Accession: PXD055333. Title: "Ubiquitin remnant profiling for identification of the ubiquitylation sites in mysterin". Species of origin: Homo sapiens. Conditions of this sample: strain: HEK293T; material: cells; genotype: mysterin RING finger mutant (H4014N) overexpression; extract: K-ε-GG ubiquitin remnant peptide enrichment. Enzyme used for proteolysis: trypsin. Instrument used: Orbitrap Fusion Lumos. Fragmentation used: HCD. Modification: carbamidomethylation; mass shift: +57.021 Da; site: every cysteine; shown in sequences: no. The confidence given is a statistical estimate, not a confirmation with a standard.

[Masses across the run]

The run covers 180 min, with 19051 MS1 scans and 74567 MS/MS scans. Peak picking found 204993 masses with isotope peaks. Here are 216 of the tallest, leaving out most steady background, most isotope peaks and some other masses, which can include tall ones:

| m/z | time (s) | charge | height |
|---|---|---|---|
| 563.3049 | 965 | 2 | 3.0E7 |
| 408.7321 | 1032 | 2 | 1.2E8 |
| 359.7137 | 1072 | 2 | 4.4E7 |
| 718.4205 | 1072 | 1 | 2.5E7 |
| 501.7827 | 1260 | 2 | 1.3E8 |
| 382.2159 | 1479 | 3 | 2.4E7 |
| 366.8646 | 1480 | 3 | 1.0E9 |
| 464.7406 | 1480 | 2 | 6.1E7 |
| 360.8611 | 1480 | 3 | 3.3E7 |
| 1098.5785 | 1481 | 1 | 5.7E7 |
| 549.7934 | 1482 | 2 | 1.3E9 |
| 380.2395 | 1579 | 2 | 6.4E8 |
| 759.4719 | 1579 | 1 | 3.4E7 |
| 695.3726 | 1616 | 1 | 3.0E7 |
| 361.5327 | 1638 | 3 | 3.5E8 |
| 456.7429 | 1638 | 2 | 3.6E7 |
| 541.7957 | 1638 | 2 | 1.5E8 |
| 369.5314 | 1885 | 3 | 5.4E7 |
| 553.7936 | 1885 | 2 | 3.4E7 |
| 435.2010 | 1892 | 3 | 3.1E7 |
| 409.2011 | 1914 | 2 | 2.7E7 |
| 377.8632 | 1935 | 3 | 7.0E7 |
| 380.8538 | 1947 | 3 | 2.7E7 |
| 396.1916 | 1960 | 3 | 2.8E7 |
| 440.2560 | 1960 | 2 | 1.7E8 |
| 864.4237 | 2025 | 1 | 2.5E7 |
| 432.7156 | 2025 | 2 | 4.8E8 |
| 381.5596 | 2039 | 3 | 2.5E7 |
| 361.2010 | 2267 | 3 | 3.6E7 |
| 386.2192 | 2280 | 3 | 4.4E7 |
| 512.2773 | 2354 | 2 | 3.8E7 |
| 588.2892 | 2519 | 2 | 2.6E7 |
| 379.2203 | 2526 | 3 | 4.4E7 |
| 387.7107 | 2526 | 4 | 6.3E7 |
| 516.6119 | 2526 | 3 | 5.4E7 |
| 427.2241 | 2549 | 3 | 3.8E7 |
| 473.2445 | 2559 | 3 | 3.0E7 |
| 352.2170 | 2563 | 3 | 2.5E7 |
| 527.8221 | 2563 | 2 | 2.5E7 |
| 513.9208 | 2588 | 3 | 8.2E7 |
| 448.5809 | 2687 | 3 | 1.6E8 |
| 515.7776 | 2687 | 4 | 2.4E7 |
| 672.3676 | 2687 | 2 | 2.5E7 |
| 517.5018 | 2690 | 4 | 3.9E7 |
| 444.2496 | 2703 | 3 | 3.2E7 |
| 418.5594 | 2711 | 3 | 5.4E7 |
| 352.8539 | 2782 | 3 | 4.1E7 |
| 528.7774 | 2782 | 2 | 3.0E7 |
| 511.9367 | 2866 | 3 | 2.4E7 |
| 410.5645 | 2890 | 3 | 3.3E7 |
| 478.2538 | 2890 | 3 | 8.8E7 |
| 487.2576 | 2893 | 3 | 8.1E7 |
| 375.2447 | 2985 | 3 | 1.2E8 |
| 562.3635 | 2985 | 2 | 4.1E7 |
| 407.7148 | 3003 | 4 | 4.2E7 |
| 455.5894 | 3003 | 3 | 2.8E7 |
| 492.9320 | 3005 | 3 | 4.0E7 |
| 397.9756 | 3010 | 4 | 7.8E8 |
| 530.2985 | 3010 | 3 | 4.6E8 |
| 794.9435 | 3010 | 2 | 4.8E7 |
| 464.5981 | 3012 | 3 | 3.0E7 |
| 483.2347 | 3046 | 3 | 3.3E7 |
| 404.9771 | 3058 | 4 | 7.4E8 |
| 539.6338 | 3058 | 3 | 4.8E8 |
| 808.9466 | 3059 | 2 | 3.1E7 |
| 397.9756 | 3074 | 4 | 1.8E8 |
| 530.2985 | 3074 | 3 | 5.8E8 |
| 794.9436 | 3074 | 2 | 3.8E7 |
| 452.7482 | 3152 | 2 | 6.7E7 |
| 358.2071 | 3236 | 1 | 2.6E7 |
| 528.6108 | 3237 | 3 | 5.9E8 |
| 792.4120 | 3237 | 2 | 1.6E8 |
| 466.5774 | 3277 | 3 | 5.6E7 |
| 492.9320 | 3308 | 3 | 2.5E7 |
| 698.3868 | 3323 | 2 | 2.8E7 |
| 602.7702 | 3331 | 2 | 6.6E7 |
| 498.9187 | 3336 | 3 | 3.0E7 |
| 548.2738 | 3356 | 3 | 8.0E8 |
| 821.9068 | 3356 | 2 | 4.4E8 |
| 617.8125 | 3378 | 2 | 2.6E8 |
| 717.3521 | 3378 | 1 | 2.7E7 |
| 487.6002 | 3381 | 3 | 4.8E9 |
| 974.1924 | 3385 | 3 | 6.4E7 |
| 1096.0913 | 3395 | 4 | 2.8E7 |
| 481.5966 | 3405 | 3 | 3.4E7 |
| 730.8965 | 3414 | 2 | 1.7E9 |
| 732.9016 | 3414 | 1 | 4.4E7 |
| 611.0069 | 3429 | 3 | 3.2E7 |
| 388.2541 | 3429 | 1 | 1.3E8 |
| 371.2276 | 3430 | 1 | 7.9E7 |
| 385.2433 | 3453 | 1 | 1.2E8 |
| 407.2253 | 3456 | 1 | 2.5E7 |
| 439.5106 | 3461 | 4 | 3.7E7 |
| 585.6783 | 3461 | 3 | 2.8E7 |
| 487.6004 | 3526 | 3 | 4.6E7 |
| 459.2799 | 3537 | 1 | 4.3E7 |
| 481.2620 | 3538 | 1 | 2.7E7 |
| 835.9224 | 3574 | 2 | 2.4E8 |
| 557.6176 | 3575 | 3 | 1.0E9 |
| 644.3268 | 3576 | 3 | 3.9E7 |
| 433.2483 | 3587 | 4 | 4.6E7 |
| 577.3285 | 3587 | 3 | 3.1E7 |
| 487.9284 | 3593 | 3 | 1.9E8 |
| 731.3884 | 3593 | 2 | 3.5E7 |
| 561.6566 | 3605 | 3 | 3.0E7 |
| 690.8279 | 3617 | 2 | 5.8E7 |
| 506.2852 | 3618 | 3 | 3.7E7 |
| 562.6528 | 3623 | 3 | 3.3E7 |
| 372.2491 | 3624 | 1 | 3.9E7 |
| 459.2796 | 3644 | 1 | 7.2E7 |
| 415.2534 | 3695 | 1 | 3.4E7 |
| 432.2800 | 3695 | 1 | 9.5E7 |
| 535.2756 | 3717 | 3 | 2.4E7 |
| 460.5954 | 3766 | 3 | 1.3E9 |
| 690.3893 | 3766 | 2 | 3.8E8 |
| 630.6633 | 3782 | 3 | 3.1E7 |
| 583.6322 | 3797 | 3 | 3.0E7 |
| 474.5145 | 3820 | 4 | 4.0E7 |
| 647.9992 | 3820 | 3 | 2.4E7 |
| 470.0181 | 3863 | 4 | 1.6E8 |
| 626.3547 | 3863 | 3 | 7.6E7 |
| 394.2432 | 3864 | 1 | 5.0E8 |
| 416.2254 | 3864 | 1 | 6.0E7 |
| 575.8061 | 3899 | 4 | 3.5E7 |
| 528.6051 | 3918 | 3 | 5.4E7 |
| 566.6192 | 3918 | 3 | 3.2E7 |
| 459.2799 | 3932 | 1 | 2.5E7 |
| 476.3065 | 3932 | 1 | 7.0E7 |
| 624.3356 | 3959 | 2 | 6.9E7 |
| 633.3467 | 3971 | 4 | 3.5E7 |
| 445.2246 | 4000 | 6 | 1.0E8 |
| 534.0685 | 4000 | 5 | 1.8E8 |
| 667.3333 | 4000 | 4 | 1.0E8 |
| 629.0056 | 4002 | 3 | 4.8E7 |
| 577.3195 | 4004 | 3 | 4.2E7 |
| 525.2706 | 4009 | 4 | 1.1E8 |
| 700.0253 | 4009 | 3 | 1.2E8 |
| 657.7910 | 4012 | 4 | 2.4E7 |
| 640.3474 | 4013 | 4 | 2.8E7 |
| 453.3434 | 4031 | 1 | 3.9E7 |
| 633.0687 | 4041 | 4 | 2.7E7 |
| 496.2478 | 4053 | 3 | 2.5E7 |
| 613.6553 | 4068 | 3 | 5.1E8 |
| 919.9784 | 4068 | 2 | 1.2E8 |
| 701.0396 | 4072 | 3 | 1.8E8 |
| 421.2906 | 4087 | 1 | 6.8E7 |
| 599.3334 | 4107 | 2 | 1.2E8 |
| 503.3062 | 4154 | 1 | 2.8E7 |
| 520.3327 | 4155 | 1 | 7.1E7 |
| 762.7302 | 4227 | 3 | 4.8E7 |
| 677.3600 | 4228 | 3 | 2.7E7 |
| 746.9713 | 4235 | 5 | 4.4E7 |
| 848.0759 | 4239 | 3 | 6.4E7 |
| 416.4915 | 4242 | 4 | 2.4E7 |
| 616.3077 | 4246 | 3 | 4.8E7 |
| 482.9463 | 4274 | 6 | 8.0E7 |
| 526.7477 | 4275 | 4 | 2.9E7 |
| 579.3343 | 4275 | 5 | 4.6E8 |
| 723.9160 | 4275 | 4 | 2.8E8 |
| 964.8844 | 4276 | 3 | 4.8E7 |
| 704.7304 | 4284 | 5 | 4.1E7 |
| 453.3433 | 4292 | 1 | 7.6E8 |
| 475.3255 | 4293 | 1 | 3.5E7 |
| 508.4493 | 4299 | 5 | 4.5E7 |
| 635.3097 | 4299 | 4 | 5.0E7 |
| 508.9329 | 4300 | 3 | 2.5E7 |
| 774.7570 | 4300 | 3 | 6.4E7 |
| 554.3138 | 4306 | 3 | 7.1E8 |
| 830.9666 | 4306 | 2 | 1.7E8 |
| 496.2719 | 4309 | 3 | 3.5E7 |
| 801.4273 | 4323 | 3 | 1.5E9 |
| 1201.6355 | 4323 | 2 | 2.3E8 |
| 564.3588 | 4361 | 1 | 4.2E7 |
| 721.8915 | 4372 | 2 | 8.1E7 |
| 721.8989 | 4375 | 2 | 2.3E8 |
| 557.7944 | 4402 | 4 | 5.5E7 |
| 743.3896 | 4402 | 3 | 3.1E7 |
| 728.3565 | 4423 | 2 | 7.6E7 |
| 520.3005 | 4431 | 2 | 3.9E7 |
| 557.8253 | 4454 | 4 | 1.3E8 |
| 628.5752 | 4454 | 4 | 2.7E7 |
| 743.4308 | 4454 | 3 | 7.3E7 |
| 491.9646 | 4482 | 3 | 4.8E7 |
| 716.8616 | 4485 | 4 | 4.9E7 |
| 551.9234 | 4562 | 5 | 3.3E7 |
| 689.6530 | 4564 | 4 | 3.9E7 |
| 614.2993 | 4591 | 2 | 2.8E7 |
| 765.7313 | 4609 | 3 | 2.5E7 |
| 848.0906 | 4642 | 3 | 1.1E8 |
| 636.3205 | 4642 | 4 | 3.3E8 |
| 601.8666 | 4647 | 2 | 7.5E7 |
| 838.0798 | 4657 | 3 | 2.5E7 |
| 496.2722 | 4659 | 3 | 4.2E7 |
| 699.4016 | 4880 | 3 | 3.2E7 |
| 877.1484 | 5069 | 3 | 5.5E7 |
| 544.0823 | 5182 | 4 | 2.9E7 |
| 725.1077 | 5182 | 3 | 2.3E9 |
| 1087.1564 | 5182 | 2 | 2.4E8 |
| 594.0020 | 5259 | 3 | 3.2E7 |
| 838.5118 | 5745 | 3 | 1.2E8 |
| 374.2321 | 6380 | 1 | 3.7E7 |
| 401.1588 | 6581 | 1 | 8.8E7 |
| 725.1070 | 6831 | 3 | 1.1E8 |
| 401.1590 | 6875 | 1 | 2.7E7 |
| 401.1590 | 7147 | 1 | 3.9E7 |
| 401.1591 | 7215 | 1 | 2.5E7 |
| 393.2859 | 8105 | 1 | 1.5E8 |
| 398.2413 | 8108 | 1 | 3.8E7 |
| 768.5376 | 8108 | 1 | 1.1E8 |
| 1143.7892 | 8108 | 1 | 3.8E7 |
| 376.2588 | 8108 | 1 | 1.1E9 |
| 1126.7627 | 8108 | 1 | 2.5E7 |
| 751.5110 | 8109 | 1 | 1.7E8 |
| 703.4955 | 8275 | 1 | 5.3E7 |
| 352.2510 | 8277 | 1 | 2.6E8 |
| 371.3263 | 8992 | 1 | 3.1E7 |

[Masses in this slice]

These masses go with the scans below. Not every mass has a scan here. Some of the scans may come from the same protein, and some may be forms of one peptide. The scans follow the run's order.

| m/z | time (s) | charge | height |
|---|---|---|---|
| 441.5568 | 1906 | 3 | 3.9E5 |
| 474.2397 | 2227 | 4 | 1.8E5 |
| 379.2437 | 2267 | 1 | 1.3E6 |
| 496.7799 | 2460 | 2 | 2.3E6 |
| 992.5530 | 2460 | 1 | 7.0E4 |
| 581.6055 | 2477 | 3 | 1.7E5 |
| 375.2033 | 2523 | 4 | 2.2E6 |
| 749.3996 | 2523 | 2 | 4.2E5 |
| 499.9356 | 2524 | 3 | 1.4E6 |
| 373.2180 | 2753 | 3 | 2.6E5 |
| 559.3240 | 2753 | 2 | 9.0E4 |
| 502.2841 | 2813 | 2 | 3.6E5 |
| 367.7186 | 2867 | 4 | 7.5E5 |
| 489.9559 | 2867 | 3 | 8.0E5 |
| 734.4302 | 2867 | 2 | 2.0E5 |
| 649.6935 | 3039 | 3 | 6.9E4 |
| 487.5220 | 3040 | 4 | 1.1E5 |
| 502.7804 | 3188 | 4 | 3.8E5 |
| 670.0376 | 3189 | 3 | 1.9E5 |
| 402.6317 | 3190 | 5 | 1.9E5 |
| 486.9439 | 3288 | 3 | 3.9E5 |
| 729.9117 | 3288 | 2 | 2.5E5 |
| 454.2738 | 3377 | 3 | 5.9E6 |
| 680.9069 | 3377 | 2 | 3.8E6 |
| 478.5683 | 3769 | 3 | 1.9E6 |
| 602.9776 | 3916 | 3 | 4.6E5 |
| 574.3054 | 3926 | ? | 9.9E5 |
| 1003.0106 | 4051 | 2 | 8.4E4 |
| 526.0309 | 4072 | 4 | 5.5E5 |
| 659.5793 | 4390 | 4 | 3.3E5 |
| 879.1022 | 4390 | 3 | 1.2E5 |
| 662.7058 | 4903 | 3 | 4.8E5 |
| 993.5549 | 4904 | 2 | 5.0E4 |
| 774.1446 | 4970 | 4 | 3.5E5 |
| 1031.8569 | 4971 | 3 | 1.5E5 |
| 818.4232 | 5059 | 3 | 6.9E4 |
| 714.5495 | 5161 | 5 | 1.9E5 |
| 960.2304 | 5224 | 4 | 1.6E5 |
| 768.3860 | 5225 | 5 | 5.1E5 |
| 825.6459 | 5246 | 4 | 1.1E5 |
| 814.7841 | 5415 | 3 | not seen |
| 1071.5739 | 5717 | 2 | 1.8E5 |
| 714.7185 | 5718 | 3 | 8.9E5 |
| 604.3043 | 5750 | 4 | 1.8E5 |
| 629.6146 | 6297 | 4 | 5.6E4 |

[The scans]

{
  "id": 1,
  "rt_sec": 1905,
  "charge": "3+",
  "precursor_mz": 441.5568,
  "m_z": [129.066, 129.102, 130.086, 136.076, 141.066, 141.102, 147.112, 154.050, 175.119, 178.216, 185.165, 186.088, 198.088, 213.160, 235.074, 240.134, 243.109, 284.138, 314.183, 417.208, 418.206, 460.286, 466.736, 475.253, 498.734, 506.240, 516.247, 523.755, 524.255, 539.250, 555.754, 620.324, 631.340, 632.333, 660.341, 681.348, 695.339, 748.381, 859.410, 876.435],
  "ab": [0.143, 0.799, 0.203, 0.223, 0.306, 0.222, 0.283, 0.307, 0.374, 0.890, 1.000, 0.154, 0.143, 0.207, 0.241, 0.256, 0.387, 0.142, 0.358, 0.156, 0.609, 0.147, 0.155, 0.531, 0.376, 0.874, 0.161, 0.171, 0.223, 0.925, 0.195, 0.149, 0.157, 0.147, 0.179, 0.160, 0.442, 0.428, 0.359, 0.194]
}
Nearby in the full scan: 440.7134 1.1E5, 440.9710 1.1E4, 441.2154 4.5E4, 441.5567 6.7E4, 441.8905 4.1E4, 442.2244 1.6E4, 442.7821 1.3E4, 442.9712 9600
Assigned peaks:
ion	m/z
y1	147.11
y5	506.24
y6	748.38
y7	876.44
y9^2+	555.75
b2	213.16
y1-H2O	129.10
y1-NH3	130.09
y7-NH3	859.41
y9-CH4SO^2+	523.76
a2	185.17
y9-CH4SO^2+ isotope	524.26
Top candidate: VISM(ox)QK(gg)GGNMK
P(correct): 99%
Likely interfering peptide: GGAGVGSM(ox)TK (2+), giving b3 186.09, b4 243.11, y5 539.25, y7 695.34

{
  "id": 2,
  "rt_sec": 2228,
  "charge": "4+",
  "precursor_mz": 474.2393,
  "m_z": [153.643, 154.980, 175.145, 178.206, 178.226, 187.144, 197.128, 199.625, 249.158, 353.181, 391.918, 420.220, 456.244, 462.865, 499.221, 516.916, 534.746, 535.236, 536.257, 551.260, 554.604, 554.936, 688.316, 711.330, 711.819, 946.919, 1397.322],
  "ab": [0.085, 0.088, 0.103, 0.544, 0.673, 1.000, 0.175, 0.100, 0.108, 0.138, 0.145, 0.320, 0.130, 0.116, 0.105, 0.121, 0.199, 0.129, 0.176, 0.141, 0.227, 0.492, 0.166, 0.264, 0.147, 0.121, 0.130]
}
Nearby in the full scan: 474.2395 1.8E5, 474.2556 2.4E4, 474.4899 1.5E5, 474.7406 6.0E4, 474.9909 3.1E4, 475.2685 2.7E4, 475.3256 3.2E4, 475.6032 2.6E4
Assigned peaks:
ion	m/z
y4	420.22
y5	551.26
y6	688.32
y9^2+	499.22
y10^2+	534.75
y12-NH3^2+	711.33
b2-H2O	197.13
a2	187.14
Top candidate: TLQIQK(gg)AHGDHMASSR
P(correct): 90%

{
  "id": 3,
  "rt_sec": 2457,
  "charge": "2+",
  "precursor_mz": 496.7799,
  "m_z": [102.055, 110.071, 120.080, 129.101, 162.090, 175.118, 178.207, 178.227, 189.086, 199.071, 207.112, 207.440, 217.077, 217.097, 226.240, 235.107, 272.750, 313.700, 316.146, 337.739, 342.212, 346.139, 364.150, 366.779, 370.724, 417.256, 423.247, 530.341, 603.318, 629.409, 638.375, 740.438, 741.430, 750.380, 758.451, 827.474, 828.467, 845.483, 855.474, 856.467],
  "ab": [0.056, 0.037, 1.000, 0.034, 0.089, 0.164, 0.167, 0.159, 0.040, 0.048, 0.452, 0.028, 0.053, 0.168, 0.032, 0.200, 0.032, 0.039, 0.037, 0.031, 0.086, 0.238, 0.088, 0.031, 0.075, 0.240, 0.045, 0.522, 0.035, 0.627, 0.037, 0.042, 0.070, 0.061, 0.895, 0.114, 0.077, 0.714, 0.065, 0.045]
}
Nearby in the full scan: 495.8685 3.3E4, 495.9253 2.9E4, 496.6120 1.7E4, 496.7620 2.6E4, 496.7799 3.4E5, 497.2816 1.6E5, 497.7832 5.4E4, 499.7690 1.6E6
Assigned peaks:
ion	m/z
y1	175.12
y2	417.26
y3	530.34
y4	629.41
y5	758.45
y6	845.48
y6^2+	423.25
b2	235.11
b3	364.15
y5-H2O	740.44
y5-NH3	741.43
y5-H2O^2+	370.72
y6-H2O	827.47
b2-H2O	217.10
b3-H2O	346.14
a2	207.11
imm E	102.06
imm F	120.08
Top candidate: FSEVLK(gg)R
P(correct): 99%

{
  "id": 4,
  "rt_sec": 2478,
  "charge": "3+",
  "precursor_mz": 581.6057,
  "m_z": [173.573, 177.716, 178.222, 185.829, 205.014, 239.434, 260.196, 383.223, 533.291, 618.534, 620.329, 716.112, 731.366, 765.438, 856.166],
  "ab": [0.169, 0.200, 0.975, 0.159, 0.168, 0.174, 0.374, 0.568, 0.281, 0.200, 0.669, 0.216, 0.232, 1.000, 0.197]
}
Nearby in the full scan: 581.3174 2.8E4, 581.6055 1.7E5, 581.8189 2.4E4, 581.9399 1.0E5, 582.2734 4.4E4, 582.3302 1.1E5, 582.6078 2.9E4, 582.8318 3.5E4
Assigned peaks:
ion	m/z
y2	260.20
y5	533.29
y6	620.33
y7-NH3	731.37
Top candidate: LK(gg)SYCNDQSTGDIK
P(correct): 60%

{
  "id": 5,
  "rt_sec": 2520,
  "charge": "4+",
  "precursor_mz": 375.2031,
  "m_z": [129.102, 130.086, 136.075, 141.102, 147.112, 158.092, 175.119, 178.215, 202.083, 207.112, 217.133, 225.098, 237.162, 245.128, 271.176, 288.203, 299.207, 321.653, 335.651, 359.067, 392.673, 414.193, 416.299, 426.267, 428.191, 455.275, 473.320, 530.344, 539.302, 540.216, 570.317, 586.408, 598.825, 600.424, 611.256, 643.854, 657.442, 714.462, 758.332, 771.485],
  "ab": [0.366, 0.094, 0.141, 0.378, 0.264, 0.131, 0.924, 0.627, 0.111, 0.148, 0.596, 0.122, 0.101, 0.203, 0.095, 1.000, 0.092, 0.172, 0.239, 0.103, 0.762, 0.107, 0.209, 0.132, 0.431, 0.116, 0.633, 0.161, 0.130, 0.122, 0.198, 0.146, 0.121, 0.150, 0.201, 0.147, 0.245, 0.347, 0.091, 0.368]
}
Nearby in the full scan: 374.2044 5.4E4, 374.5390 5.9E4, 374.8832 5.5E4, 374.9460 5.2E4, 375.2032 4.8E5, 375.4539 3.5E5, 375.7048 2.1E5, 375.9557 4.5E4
Assigned peaks:
ion	m/z
y1	175.12
y2	288.20
y3	530.34
y5	714.46
b2	245.13
b6^2+	335.65
b7^2+	392.67
b8^2+	428.19
y1-NH3	158.09
y2-NH3	271.18
a2	217.13
internal SN	202.08
internal SH	225.10
Top candidate: PFSNSHNALK(gg)LR
P(correct): 99%

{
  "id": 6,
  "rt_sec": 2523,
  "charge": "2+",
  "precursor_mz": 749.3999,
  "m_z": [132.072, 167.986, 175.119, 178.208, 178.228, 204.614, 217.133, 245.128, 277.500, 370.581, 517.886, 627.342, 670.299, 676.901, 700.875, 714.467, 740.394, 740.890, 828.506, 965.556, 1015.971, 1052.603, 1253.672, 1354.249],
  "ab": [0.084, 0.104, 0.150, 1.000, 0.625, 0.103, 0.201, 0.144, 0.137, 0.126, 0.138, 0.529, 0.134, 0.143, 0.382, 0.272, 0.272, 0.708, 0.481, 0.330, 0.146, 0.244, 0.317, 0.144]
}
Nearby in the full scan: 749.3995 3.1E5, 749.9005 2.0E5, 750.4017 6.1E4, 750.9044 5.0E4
The same neutral mass as scan 5, at another charge and at about the same time. Recurring here: scan 5's b2, y1 and y5.
Assigned peaks:
ion	m/z
y1	175.12
y5	714.47
y6	828.51
y7	965.56
y8	1052.60
y10	1253.67
y10^2+	627.34
y11^2+	700.88
b2	245.13
b6	670.30
a2	217.13
p-H2O^2+	740.39
p-NH3^2+	740.89
Top candidate: PFSNSHNALK(gg)LR
P(correct): 99%

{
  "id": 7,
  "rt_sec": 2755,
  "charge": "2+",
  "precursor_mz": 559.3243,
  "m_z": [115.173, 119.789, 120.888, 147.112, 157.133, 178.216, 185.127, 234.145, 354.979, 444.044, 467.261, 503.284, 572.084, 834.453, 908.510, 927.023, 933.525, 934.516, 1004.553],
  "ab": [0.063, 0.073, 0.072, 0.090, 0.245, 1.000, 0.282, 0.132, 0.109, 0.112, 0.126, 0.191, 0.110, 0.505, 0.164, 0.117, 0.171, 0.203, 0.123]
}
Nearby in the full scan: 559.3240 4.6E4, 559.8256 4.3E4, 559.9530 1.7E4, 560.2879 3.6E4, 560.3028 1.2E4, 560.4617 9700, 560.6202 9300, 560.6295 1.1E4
Assigned peaks:
ion	m/z
y1	147.11
y2	234.15
y6	834.45
y7	933.53
y7^2+	467.26
y8	1004.55
b2	185.13
a2	157.13
Top candidate: LAVNK(gg)MISK
P(correct): 90%

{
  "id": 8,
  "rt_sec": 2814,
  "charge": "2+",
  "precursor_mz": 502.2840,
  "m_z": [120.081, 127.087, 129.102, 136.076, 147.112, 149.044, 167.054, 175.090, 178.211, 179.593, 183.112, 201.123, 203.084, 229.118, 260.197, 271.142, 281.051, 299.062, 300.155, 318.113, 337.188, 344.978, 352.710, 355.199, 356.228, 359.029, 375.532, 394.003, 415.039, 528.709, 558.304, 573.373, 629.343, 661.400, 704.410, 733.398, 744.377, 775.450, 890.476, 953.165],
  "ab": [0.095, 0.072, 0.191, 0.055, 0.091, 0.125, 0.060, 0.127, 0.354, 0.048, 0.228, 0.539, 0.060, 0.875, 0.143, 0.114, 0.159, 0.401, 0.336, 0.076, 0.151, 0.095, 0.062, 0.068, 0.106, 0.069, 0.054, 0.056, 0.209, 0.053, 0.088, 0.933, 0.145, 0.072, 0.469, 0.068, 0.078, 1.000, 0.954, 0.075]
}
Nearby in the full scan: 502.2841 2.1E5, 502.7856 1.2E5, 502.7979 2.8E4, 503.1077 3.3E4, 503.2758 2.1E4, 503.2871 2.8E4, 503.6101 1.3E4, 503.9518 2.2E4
Assigned peaks:
ion	m/z
y1	147.11
y2	260.20
y4	573.37
y5	704.41
y5^2+	352.71
y6	775.45
y7	890.48
b2	229.12
b3	300.16
b6	744.38
y1-H2O	129.10
a2	201.12
internal AM-CO	175.09
internal AM	203.08
internal DAM	318.11
internal K(gg)L	356.23
internal MAK(gg)L	558.30
Top candidate: LDAMAK(gg)LK
P(correct): 99%

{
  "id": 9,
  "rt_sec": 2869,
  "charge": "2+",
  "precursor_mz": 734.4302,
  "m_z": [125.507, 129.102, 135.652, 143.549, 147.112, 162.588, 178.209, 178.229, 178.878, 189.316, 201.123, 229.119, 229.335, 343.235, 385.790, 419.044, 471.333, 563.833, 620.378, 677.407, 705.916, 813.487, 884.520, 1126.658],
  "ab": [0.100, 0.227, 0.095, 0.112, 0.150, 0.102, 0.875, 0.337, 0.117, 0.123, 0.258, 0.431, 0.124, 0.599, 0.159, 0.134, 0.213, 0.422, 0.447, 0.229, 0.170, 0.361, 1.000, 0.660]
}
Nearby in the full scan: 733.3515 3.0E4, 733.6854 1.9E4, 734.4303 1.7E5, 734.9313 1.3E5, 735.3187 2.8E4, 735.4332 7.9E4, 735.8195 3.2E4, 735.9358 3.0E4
Assigned peaks:
ion	m/z
y1	147.11
y3	343.24
y4	471.33
y7	813.49
y8	884.52
y9	1126.66
y9^2+	563.83
y10^2+	620.38
b2	229.12
y1-H2O	129.10
a2	201.12
Top candidate: DLLK(gg)ANVEKPVK
P(correct): 99%

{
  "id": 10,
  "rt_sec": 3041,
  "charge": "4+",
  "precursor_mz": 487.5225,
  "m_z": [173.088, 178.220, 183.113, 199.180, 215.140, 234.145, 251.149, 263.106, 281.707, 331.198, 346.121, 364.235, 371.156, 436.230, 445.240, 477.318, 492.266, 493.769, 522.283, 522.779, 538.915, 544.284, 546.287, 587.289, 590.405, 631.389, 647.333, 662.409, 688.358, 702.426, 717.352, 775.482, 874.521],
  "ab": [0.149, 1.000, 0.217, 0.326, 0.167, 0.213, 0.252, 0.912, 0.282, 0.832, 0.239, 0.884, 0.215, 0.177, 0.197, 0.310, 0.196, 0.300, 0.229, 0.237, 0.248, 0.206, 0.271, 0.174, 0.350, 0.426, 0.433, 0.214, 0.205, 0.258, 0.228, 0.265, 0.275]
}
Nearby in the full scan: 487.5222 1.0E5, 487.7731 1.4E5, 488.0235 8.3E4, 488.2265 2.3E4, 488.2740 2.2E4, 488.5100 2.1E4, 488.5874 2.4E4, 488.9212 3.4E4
Assigned peaks:
ion	m/z
y2	234.15
y3	331.20
y4	445.24
y5	546.29
y6	647.33
y8^2+	493.77
y9^2+	522.28
b3	364.24
b4	477.32
b5	590.41
b7	775.48
y7-H2O^2+	436.23
a2	199.18
internal LH	251.15
Top candidate: ILHLLGQEGPK(gg)TTNPSK
P(correct): 99%

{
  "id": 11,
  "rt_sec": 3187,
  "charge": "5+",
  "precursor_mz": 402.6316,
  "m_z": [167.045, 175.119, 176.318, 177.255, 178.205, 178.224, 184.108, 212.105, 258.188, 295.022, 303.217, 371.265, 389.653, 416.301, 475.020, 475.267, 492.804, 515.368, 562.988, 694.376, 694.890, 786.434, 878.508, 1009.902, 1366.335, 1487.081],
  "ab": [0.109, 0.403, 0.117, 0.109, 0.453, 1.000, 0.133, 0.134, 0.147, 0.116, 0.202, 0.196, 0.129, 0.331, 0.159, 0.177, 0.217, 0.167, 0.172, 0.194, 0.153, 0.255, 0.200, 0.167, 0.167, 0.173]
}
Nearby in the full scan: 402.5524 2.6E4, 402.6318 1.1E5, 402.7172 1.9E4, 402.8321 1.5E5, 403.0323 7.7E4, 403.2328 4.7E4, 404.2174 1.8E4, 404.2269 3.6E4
Assigned peaks:
ion	m/z
y1	175.12
y2	303.22
y3	416.30
y4	515.37
y4^2+	258.19
y7	878.51
y12^2+	786.43
Top candidate: LPNLGK(gg)HEKFSEVLKR
P(correct): 65%
Competing matches: LPNLGKHEK(gg)FSEVLKR (prob. 25%)

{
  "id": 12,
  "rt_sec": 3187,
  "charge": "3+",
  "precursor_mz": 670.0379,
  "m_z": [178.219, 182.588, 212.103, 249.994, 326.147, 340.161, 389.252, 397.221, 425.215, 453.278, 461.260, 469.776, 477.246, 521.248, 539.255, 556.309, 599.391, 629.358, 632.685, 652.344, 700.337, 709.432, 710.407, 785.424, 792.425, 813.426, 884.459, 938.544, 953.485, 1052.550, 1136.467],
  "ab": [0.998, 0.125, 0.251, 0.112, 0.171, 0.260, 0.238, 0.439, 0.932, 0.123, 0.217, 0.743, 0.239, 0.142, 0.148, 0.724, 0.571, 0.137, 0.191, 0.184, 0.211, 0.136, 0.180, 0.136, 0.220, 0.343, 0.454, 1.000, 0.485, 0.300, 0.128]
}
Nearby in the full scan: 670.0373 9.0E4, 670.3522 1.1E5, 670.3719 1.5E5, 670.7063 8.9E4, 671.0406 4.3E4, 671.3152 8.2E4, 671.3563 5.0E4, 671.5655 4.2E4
Assigned peaks:
ion	m/z
y2	389.25
y4	599.39
y7	938.54
y7^2+	469.78
b7	700.34
b8	813.43
b9	884.46
y7-NH3^2+	461.26
b10-H2O	953.49
b10-H2O^2+	477.25
b11-H2O	1052.55
internal PN	212.10
internal PNQ	340.16
Top candidate: AAVHTYGIASVPNQPLK(gg)K
P(correct): 85%
Competing matches: AAVHTYGIASVPNQPLKK(gg) (prob. 5%)

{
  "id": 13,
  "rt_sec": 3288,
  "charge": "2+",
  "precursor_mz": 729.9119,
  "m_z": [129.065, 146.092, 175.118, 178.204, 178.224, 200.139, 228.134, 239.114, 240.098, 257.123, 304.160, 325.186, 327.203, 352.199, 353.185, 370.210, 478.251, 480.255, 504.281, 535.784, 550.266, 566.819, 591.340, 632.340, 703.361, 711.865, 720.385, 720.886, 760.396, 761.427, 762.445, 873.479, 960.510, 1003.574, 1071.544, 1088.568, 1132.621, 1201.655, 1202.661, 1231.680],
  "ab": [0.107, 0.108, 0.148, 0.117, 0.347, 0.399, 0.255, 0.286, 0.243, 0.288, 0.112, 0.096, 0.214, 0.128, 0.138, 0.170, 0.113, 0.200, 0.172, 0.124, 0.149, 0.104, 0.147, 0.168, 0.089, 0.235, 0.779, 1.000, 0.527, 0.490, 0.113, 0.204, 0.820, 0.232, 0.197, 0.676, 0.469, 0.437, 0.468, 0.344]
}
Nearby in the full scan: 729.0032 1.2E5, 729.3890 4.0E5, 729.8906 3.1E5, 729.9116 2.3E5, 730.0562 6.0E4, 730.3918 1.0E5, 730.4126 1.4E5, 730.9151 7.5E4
Assigned peaks:
ion	m/z
y4	478.25
y5	591.34
y7	761.43
y8	1003.57
y9	1132.62
y9^2+	566.82
y10	1231.68
b2	228.13
b3	327.20
a2	200.14
Top candidate: NLVEK(gg)GILTTEK
P(correct): 99%
Likely interfering peptide: QQIQSIQQSIER (2+), giving y1 175.12, b2 257.12, y2 304.16, b3 370.21, y4 504.28, y5 632.34, y6 760.40, y7 873.48, y8 960.51, y9 1088.57, y10 1201.66

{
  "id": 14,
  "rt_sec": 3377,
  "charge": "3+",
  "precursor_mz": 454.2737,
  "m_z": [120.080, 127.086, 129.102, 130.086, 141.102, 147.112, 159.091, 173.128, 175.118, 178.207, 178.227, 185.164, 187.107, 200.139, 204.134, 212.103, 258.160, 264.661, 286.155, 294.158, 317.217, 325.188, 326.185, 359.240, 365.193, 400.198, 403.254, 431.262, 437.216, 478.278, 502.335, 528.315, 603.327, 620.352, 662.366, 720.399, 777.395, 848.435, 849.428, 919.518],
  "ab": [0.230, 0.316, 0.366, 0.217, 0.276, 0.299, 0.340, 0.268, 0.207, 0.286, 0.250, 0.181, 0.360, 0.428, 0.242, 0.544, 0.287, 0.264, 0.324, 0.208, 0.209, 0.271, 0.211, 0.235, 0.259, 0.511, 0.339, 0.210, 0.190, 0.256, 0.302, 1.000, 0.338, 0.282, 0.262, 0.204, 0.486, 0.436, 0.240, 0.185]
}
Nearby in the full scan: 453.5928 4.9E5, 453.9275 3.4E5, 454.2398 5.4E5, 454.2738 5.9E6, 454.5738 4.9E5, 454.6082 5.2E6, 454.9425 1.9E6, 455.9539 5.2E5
Assigned peaks:
ion	m/z
y1	147.11
y2	204.13
y3	317.22
y4	431.26
y5	528.32
y5^2+	264.66
b4	365.19
b5	478.28
y1-H2O	129.10
y1-NH3	130.09
y2-NH3	187.11
a3	200.14
internal GVH	294.16
internal LPN	325.19
Top candidate: AGVHIK(gg)LPNLGK
P(correct): 99%

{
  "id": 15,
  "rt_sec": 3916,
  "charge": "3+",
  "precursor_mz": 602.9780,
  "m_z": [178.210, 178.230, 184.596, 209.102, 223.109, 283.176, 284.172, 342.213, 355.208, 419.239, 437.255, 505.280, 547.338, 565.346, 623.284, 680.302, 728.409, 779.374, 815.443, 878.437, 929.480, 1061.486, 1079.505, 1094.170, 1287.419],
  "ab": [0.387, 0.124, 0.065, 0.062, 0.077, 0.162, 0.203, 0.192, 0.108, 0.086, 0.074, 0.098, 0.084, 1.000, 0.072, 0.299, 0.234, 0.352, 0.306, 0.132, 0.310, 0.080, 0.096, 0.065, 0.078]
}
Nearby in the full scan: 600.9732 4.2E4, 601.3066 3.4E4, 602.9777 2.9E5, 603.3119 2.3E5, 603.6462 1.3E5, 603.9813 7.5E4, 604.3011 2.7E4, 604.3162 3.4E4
Assigned peaks:
ion	m/z
y2	284.17
y3	355.21
y5	565.35
y5^2+	283.18
y6	728.41
y7	815.44
y8	929.48
b4	680.30
b5	779.37
b6	878.44
b8	1079.51
internal AH	209.10
internal K(gg)V	342.21
internal PLAH	419.24
internal YK(gg)V	505.28
Top candidate: (pyro)-QYYK(gg)VVNSYPLAHK
P(correct): 99%

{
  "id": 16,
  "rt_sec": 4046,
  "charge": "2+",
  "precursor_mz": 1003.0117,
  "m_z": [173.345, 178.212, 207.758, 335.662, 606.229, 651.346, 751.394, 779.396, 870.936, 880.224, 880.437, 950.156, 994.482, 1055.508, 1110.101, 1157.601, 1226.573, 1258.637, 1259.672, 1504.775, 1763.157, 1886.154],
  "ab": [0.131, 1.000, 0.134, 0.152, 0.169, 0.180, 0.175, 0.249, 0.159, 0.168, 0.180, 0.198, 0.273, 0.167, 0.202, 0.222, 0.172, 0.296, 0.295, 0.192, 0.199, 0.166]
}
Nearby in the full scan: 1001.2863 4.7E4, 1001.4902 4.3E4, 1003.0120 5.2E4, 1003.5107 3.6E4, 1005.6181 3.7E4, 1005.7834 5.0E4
Assigned peaks:
ion	m/z
y5	651.35
y6	779.40
y9	1157.60
y10	1258.64
y13-H2O^2+	870.94
p-NH3^2+	994.48
Top candidate: VFEEK(gg)TQHLQELFSR
P(correct): 90%

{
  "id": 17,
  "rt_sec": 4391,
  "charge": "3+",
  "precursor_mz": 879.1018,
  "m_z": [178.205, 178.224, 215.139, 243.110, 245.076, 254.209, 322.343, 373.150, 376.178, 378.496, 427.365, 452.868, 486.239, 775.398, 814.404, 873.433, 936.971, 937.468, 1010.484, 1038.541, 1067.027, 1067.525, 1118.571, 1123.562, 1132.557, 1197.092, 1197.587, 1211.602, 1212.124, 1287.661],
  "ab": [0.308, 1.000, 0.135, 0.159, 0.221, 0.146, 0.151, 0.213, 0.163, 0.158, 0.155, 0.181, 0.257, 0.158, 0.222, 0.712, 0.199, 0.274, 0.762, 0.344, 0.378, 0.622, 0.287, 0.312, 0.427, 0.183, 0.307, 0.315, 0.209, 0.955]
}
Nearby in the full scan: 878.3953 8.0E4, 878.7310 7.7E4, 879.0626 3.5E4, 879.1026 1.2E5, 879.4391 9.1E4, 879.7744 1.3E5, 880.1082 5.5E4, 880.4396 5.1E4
Assigned peaks:
ion	m/z
y5	775.40
y10	1287.66
y16^2+	1010.48
y17^2+	1067.03
y18^2+	1123.56
y19^2+	1197.09
b2	243.11
b3-NH3	373.15
b4-NH3	486.24
b14-H2O^2+	814.40
p-NH3^3+	873.43
y17^2+ isotope	1067.53
y19^2+ isotope	1197.59
Top candidate: QNFLLFDMTTHPVTNTTEK(gg)QR
P(correct): 90%

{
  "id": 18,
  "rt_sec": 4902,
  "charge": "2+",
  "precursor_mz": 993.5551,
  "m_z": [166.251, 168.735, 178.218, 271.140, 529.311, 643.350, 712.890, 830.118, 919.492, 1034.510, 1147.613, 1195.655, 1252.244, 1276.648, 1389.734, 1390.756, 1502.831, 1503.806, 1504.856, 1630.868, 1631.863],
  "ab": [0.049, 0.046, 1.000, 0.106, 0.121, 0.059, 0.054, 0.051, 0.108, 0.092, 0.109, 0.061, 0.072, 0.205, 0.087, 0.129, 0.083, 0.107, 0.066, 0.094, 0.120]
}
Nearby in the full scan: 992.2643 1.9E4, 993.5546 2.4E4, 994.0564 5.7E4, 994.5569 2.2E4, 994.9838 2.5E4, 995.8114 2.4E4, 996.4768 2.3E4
Assigned peaks:
ion	m/z
y5	529.31
y6	643.35
y8	919.49
y9	1034.51
y10	1147.61
y11	1276.65
y12	1389.73
y13	1502.83
y14	1630.87
y14 isotope	1631.86
Top candidate: IK(gg)QLIELDYLNPGSIR
P(correct): 99%

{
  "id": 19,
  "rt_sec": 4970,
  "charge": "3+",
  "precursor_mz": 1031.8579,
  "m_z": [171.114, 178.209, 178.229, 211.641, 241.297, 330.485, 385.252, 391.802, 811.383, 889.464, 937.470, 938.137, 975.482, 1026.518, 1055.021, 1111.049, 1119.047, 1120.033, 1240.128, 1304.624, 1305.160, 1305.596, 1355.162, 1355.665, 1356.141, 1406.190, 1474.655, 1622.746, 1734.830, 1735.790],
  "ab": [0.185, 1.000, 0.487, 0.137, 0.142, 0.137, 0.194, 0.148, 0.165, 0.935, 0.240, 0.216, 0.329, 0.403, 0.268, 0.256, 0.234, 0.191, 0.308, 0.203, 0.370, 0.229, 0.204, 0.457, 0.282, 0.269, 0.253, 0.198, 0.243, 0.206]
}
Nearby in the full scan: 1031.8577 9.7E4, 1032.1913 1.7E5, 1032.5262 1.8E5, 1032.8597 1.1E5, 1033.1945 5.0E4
Assigned peaks:
ion	m/z
y8	889.46
y9	1026.52
y13	1474.66
y14^2+	811.38
y15	1734.83
y18^2+	1055.02
y19^2+	1119.05
y20^2+	1240.13
y21^2+	1304.62
y22^2+	1355.16
b2	171.11
b16-NH3^2+	975.48
y22^2+ isotope	1355.67
Top candidate: GILTTEK(gg)QNFLLFDMTTHPVTNTTEK
P(correct): 90%

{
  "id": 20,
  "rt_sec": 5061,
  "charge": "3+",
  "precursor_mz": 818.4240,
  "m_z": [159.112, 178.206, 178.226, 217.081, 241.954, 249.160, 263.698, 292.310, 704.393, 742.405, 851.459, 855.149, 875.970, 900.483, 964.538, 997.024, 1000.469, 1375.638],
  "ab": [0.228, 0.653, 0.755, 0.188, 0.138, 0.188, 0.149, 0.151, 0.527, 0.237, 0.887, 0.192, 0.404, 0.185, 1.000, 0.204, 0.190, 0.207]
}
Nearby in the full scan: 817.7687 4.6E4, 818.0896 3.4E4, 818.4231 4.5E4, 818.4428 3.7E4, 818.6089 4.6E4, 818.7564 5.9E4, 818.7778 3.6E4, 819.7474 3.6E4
Assigned peaks:
ion	m/z
y6	704.39
y7	851.46
y8	964.54
b6	742.41
b12	1375.64
internal TD	217.08
Top candidate: K(gg)IADSIGCSTNNILFLTDVTR at M+1
P(correct): 90%

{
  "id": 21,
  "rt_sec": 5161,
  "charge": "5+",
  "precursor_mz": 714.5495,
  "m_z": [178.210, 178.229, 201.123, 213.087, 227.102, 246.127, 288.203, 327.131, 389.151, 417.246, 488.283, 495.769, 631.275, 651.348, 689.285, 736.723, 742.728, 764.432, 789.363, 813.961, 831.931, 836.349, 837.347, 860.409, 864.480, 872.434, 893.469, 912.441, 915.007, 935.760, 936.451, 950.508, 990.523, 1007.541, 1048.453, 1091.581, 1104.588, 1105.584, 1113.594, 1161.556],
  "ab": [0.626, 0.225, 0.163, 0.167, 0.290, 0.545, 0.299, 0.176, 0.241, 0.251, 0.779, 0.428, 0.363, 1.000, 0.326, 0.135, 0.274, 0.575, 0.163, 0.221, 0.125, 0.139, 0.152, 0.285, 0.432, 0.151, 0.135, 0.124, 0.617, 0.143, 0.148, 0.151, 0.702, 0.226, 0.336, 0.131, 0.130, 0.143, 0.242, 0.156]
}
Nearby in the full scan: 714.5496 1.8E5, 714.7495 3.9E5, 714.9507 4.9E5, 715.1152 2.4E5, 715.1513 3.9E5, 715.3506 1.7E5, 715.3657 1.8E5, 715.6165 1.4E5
Assigned peaks:
ion	m/z
y2	288.20
y3	417.25
y4	488.28
y5	651.35
y6	764.43
y7	893.47
y8	990.52
y8^2+	495.77
y9	1091.58
b6	689.29
b7	836.35
b22^3+	860.41
b24^3+	935.76
internal LS	201.12
internal PD	213.09
internal PE	227.10
Top candidate: FPAEDEFPDLSAHNNHMAK(gg)VLTPELYAELR
P(correct): 90%

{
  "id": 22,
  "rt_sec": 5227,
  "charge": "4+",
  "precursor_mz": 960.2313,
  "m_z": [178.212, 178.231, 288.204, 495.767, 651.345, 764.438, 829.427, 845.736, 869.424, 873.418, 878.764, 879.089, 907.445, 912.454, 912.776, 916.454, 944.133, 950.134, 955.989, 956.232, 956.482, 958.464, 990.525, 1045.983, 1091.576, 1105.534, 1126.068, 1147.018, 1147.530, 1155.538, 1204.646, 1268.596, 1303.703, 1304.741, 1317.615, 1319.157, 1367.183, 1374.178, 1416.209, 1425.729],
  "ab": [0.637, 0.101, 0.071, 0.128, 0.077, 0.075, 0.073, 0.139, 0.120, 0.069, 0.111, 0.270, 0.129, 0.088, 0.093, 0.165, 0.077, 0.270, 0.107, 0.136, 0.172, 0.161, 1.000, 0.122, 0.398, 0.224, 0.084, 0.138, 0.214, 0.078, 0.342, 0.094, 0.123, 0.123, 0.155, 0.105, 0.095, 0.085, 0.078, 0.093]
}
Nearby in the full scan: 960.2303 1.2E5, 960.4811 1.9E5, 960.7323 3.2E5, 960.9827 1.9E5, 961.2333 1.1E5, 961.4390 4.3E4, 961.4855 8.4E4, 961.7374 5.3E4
Against scan 21, this peptide measures about 269.18 Da heavier. The peaks in common include that scan's y2, y5, y6, y8, y8^2+ and y9. Shifted by that mass, divided by the ion's charge: scan 21's b6 to 958.46 (b8 here), b7 to 1105.53 (b9 here), b22^3+ to 950.13 (b24^3+ here).
Assigned peaks:
ion	m/z
y2	288.20
y5	651.35
y6	764.44
y8	990.53
y8^2+	495.77
y9	1091.58
y10	1204.65
y23^2+	1367.18
b7	829.43
b8	958.46
b9	1105.53
b11	1317.62
b18^2+	1045.98
b20^2+	1147.02
b21^3+	845.74
b22^3+	878.76
b23^2+	1374.18
b23^3+	916.45
b24^3+	950.13
b24-NH3^2+	1416.21
p-NH3^4+	955.99
p-NH3^4+ isotope	956.23
p-NH3^4+ 2nd isotope	956.48
Top candidate: LRFPAEDEFPDLSAHNNHMAK(gg)VLTPELYAELR
P(correct): 90%

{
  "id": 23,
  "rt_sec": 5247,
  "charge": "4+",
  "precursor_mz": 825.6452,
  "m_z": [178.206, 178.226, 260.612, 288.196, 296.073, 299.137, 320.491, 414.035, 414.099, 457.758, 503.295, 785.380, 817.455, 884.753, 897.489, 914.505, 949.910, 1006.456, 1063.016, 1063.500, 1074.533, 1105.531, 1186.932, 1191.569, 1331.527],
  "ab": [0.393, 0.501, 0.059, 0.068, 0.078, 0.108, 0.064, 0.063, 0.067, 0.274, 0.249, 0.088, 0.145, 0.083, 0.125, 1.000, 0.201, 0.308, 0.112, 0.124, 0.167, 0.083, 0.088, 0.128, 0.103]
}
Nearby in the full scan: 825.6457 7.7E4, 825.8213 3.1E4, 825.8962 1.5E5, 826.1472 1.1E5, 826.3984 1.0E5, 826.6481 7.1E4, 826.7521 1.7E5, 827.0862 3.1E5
Assigned peaks:
ion	m/z
y5	503.30
y8	817.46
y9	914.51
y9^2+	457.76
y10	1074.53
b9	1331.53
b14^2+	949.91
b15^2+	1006.46
b16^2+	1063.02
y9-NH3	897.49
internal PSN	299.14
Top candidate: SK(gg)DYEFM(ox)WNPHLGYILTCPSNLGTGLR
P(correct): 90%

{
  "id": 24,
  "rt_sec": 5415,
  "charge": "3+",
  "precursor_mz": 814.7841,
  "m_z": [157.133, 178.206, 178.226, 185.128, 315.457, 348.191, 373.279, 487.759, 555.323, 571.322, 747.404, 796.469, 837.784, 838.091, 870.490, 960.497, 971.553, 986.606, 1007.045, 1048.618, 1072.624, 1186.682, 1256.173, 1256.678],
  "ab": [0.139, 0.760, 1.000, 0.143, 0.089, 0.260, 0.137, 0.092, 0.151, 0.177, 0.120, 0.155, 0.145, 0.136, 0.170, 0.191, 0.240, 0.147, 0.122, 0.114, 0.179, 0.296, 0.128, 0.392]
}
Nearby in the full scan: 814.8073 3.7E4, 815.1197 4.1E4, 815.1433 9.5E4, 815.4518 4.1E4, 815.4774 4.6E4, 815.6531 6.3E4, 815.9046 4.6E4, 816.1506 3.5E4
Assigned peaks:
ion	m/z
y5	571.32
y8	870.49
y9	971.55
y12	1256.68
b4	555.32
b8	960.50
Top candidate: QK(gg)ALNAGYILN(deam)GLTVSIPGLER
P(correct): 75%

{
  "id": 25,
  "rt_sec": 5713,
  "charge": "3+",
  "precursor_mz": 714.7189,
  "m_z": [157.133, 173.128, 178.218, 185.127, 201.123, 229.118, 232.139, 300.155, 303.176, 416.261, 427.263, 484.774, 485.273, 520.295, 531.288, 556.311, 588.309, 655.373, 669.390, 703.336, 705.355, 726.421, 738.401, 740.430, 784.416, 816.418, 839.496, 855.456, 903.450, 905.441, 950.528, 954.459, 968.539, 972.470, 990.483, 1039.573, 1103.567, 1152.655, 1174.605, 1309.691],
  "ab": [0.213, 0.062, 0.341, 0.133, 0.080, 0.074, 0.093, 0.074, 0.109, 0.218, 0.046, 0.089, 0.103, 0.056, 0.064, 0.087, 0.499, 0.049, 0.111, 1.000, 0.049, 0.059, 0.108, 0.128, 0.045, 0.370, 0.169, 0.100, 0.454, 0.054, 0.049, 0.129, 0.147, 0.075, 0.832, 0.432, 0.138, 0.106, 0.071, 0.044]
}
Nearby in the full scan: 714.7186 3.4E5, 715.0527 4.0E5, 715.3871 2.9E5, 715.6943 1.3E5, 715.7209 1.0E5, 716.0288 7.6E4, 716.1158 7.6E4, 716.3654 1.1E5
Assigned peaks:
ion	m/z
y2	232.14
y3	303.18
y4	416.26
y5	531.29
y6	588.31
y7	703.34
y8	816.42
y9	903.45
y10	990.48
y11	1103.57
y12	1174.61
b2	185.13
b4	556.31
b5	669.39
b6	740.43
b7	839.50
b8	968.54
b8^2+	484.77
b9	1039.57
b9^2+	520.30
b10	1152.66
y10-H2O	972.47
b8-H2O	950.53
b12-NH3	1309.69
a2	157.13
internal LS-CO	173.13
internal LS	201.12
internal VE	229.12
internal AVE	300.16
internal K(gg)LA	427.26
internal IEK(gg)	485.27
Top candidate: AIEK(gg)LAVEALSSLDGDLAGR
P(correct): 99%

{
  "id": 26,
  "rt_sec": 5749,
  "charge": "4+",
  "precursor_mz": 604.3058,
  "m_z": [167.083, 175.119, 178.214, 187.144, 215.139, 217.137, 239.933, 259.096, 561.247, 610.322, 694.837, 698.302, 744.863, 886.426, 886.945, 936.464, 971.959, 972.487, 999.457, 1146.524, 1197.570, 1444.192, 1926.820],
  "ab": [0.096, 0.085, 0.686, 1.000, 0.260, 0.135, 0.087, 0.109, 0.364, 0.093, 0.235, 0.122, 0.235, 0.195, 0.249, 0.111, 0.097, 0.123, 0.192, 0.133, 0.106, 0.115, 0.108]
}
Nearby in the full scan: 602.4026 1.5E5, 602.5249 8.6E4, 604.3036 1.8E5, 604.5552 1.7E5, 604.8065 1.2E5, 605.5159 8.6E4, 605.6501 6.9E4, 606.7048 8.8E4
Assigned peaks:
ion	m/z
y1	175.12
y4	561.25
y5	698.30
y8	999.46
y9	1146.52
y10^2+	694.84
y14^2+	886.43
b2	215.14
a2	187.14
Top candidate: TLEEAVGNIVK(gg)FLGMHPCER
P(correct): 90%

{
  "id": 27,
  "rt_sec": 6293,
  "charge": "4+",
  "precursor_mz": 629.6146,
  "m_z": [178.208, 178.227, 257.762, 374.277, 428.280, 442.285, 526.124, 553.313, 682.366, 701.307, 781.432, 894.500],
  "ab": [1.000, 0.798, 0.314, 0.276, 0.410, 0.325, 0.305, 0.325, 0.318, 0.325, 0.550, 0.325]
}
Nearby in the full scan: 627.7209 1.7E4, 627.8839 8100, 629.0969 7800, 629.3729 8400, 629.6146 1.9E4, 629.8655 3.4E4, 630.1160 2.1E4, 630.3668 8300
Assigned peaks:
ion	m/z
y5	553.31
y6	682.37
y7	781.43
y8	894.50
Top candidate: LSQTSPAGLK(gg)AVLQLLVEGALHR
P(correct): 60%

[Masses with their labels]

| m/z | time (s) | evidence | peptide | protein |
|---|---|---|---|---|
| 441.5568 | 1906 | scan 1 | VISM(ox)QK(gg)GGNMK | CKB |
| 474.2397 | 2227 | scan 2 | TLQIQK(gg)AHGDHMASSR | DDX20 |
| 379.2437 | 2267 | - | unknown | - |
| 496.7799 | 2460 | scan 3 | FSEVLK(gg)R | CKB |
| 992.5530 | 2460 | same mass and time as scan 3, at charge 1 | FSEVLK(gg)R | CKB |
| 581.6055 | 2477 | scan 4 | LK(gg)SYCNDQSTGDIK (uncertain) | HPRT1, if the peptide is right |
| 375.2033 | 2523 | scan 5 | PFSNSHNALK(gg)LR | CKB |
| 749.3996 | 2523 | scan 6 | PFSNSHNALK(gg)LR | CKB |
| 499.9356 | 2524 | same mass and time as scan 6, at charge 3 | PFSNSHNALK(gg)LR | CKB |
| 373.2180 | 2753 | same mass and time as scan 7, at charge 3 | LAVNK(gg)MISK | COPG1 |
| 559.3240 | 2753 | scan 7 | LAVNK(gg)MISK | COPG1 |
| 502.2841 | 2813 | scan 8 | LDAMAK(gg)LK | DDX20 |
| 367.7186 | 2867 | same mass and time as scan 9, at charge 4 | DLLK(gg)ANVEKPVK | GORASP2 |
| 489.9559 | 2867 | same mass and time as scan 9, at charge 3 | DLLK(gg)ANVEKPVK | GORASP2 |
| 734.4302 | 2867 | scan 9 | DLLK(gg)ANVEKPVK | GORASP2 |
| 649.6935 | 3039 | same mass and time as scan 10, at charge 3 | ILHLLGQEGPK(gg)TTNPSK | COPG1 |
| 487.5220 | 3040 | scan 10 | ILHLLGQEGPK(gg)TTNPSK | COPG1 |
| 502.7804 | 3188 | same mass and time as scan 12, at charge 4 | AAVHTYGIASVPNQPLK(gg)K (site uncertain) | DDX20 |
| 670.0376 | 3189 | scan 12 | AAVHTYGIASVPNQPLK(gg)K (site uncertain) | DDX20 |
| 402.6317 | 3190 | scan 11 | LPNLGK(gg)HEKFSEVLKR (site uncertain) | CKB |
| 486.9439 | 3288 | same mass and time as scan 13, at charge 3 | NLVEK(gg)GILTTEK | GOLPH3L |
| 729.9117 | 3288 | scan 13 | NLVEK(gg)GILTTEK | GOLPH3L |
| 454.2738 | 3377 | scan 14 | AGVHIK(gg)LPNLGK | CKB |
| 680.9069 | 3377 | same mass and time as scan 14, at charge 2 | AGVHIK(gg)LPNLGK | CKB |
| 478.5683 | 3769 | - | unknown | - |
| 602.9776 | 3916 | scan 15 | (pyro)-QYYK(gg)VVNSYPLAHK | DDX20 |
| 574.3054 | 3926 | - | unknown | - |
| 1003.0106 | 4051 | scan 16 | VFEEK(gg)TQHLQELFSR | DDX20 |
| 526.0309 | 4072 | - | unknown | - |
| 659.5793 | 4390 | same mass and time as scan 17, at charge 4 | QNFLLFDMTTHPVTNTTEK(gg)QR | GOLPH3L |
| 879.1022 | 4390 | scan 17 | QNFLLFDMTTHPVTNTTEK(gg)QR | GOLPH3L |
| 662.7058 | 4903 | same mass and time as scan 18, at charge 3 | IK(gg)QLIELDYLNPGSIR | DDX20 |
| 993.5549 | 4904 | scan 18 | IK(gg)QLIELDYLNPGSIR | DDX20 |
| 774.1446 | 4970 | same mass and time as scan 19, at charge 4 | GILTTEK(gg)QNFLLFDMTTHPVTNTTEK | GOLPH3L |
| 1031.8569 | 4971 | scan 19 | GILTTEK(gg)QNFLLFDMTTHPVTNTTEK | GOLPH3L |
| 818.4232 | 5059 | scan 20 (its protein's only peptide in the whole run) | K(gg)IADSIGCSTNNILFLTDVTR at M+1 | ENOPH1 (rests on one peptide) |
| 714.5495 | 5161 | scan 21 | FPAEDEFPDLSAHNNHMAK(gg)VLTPELYAELR | CKB |
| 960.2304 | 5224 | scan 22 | LRFPAEDEFPDLSAHNNHMAK(gg)VLTPELYAELR | CKB |
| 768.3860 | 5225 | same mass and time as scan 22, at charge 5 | LRFPAEDEFPDLSAHNNHMAK(gg)VLTPELYAELR | CKB |
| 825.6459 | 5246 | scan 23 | SK(gg)DYEFM(ox)WNPHLGYILTCPSNLGTGLR | CKB |
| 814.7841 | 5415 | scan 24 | QK(gg)ALNAGYILN(deam)GLTVSIPGLER (uncertain) | COPG1, if the peptide is right |
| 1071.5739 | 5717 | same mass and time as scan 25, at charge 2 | AIEK(gg)LAVEALSSLDGDLAGR | CKB |
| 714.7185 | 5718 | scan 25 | AIEK(gg)LAVEALSSLDGDLAGR | CKB |
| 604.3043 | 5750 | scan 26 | TLEEAVGNIVK(gg)FLGMHPCER | COPG1 |
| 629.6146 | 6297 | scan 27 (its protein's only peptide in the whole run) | LSQTSPAGLK(gg)AVLQLLVEGALHR (uncertain) | INTS5, if the peptide is right (rests on one peptide) |

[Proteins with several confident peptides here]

- Scans 1, 3, 5, 6, 11, 14, 21, 22, 23 and 25: 9 peptides of Creatine kinase B-type (CKB, P12277). These scans cover residues 2-43, 153-172, 237-247 and 266-314 of its 381 residues.
- Scans 2, 8, 12, 15, 16 and 18: 6 peptides of Probable ATP-dependent RNA helicase DDX20 (DDX20, Q9UHI6). These scans cover residues 191-206, 278-306, 349-356, 457-474 and 482-497 of its 824 residues.
- Scans 7, 10 and 26: 3 peptides of Coatomer subunit gamma-1 (COPG1, Q9Y678). These scans cover residues 209-217, 455-471 and 796-815 of its 874 residues. Scan 24 may belong here too.
- Scans 13, 17 and 19: 3 peptides of Golgi phosphoprotein 3-like (GOLPH3L, Q9H4A5). These scans cover residues 166-198 of its 285 residues.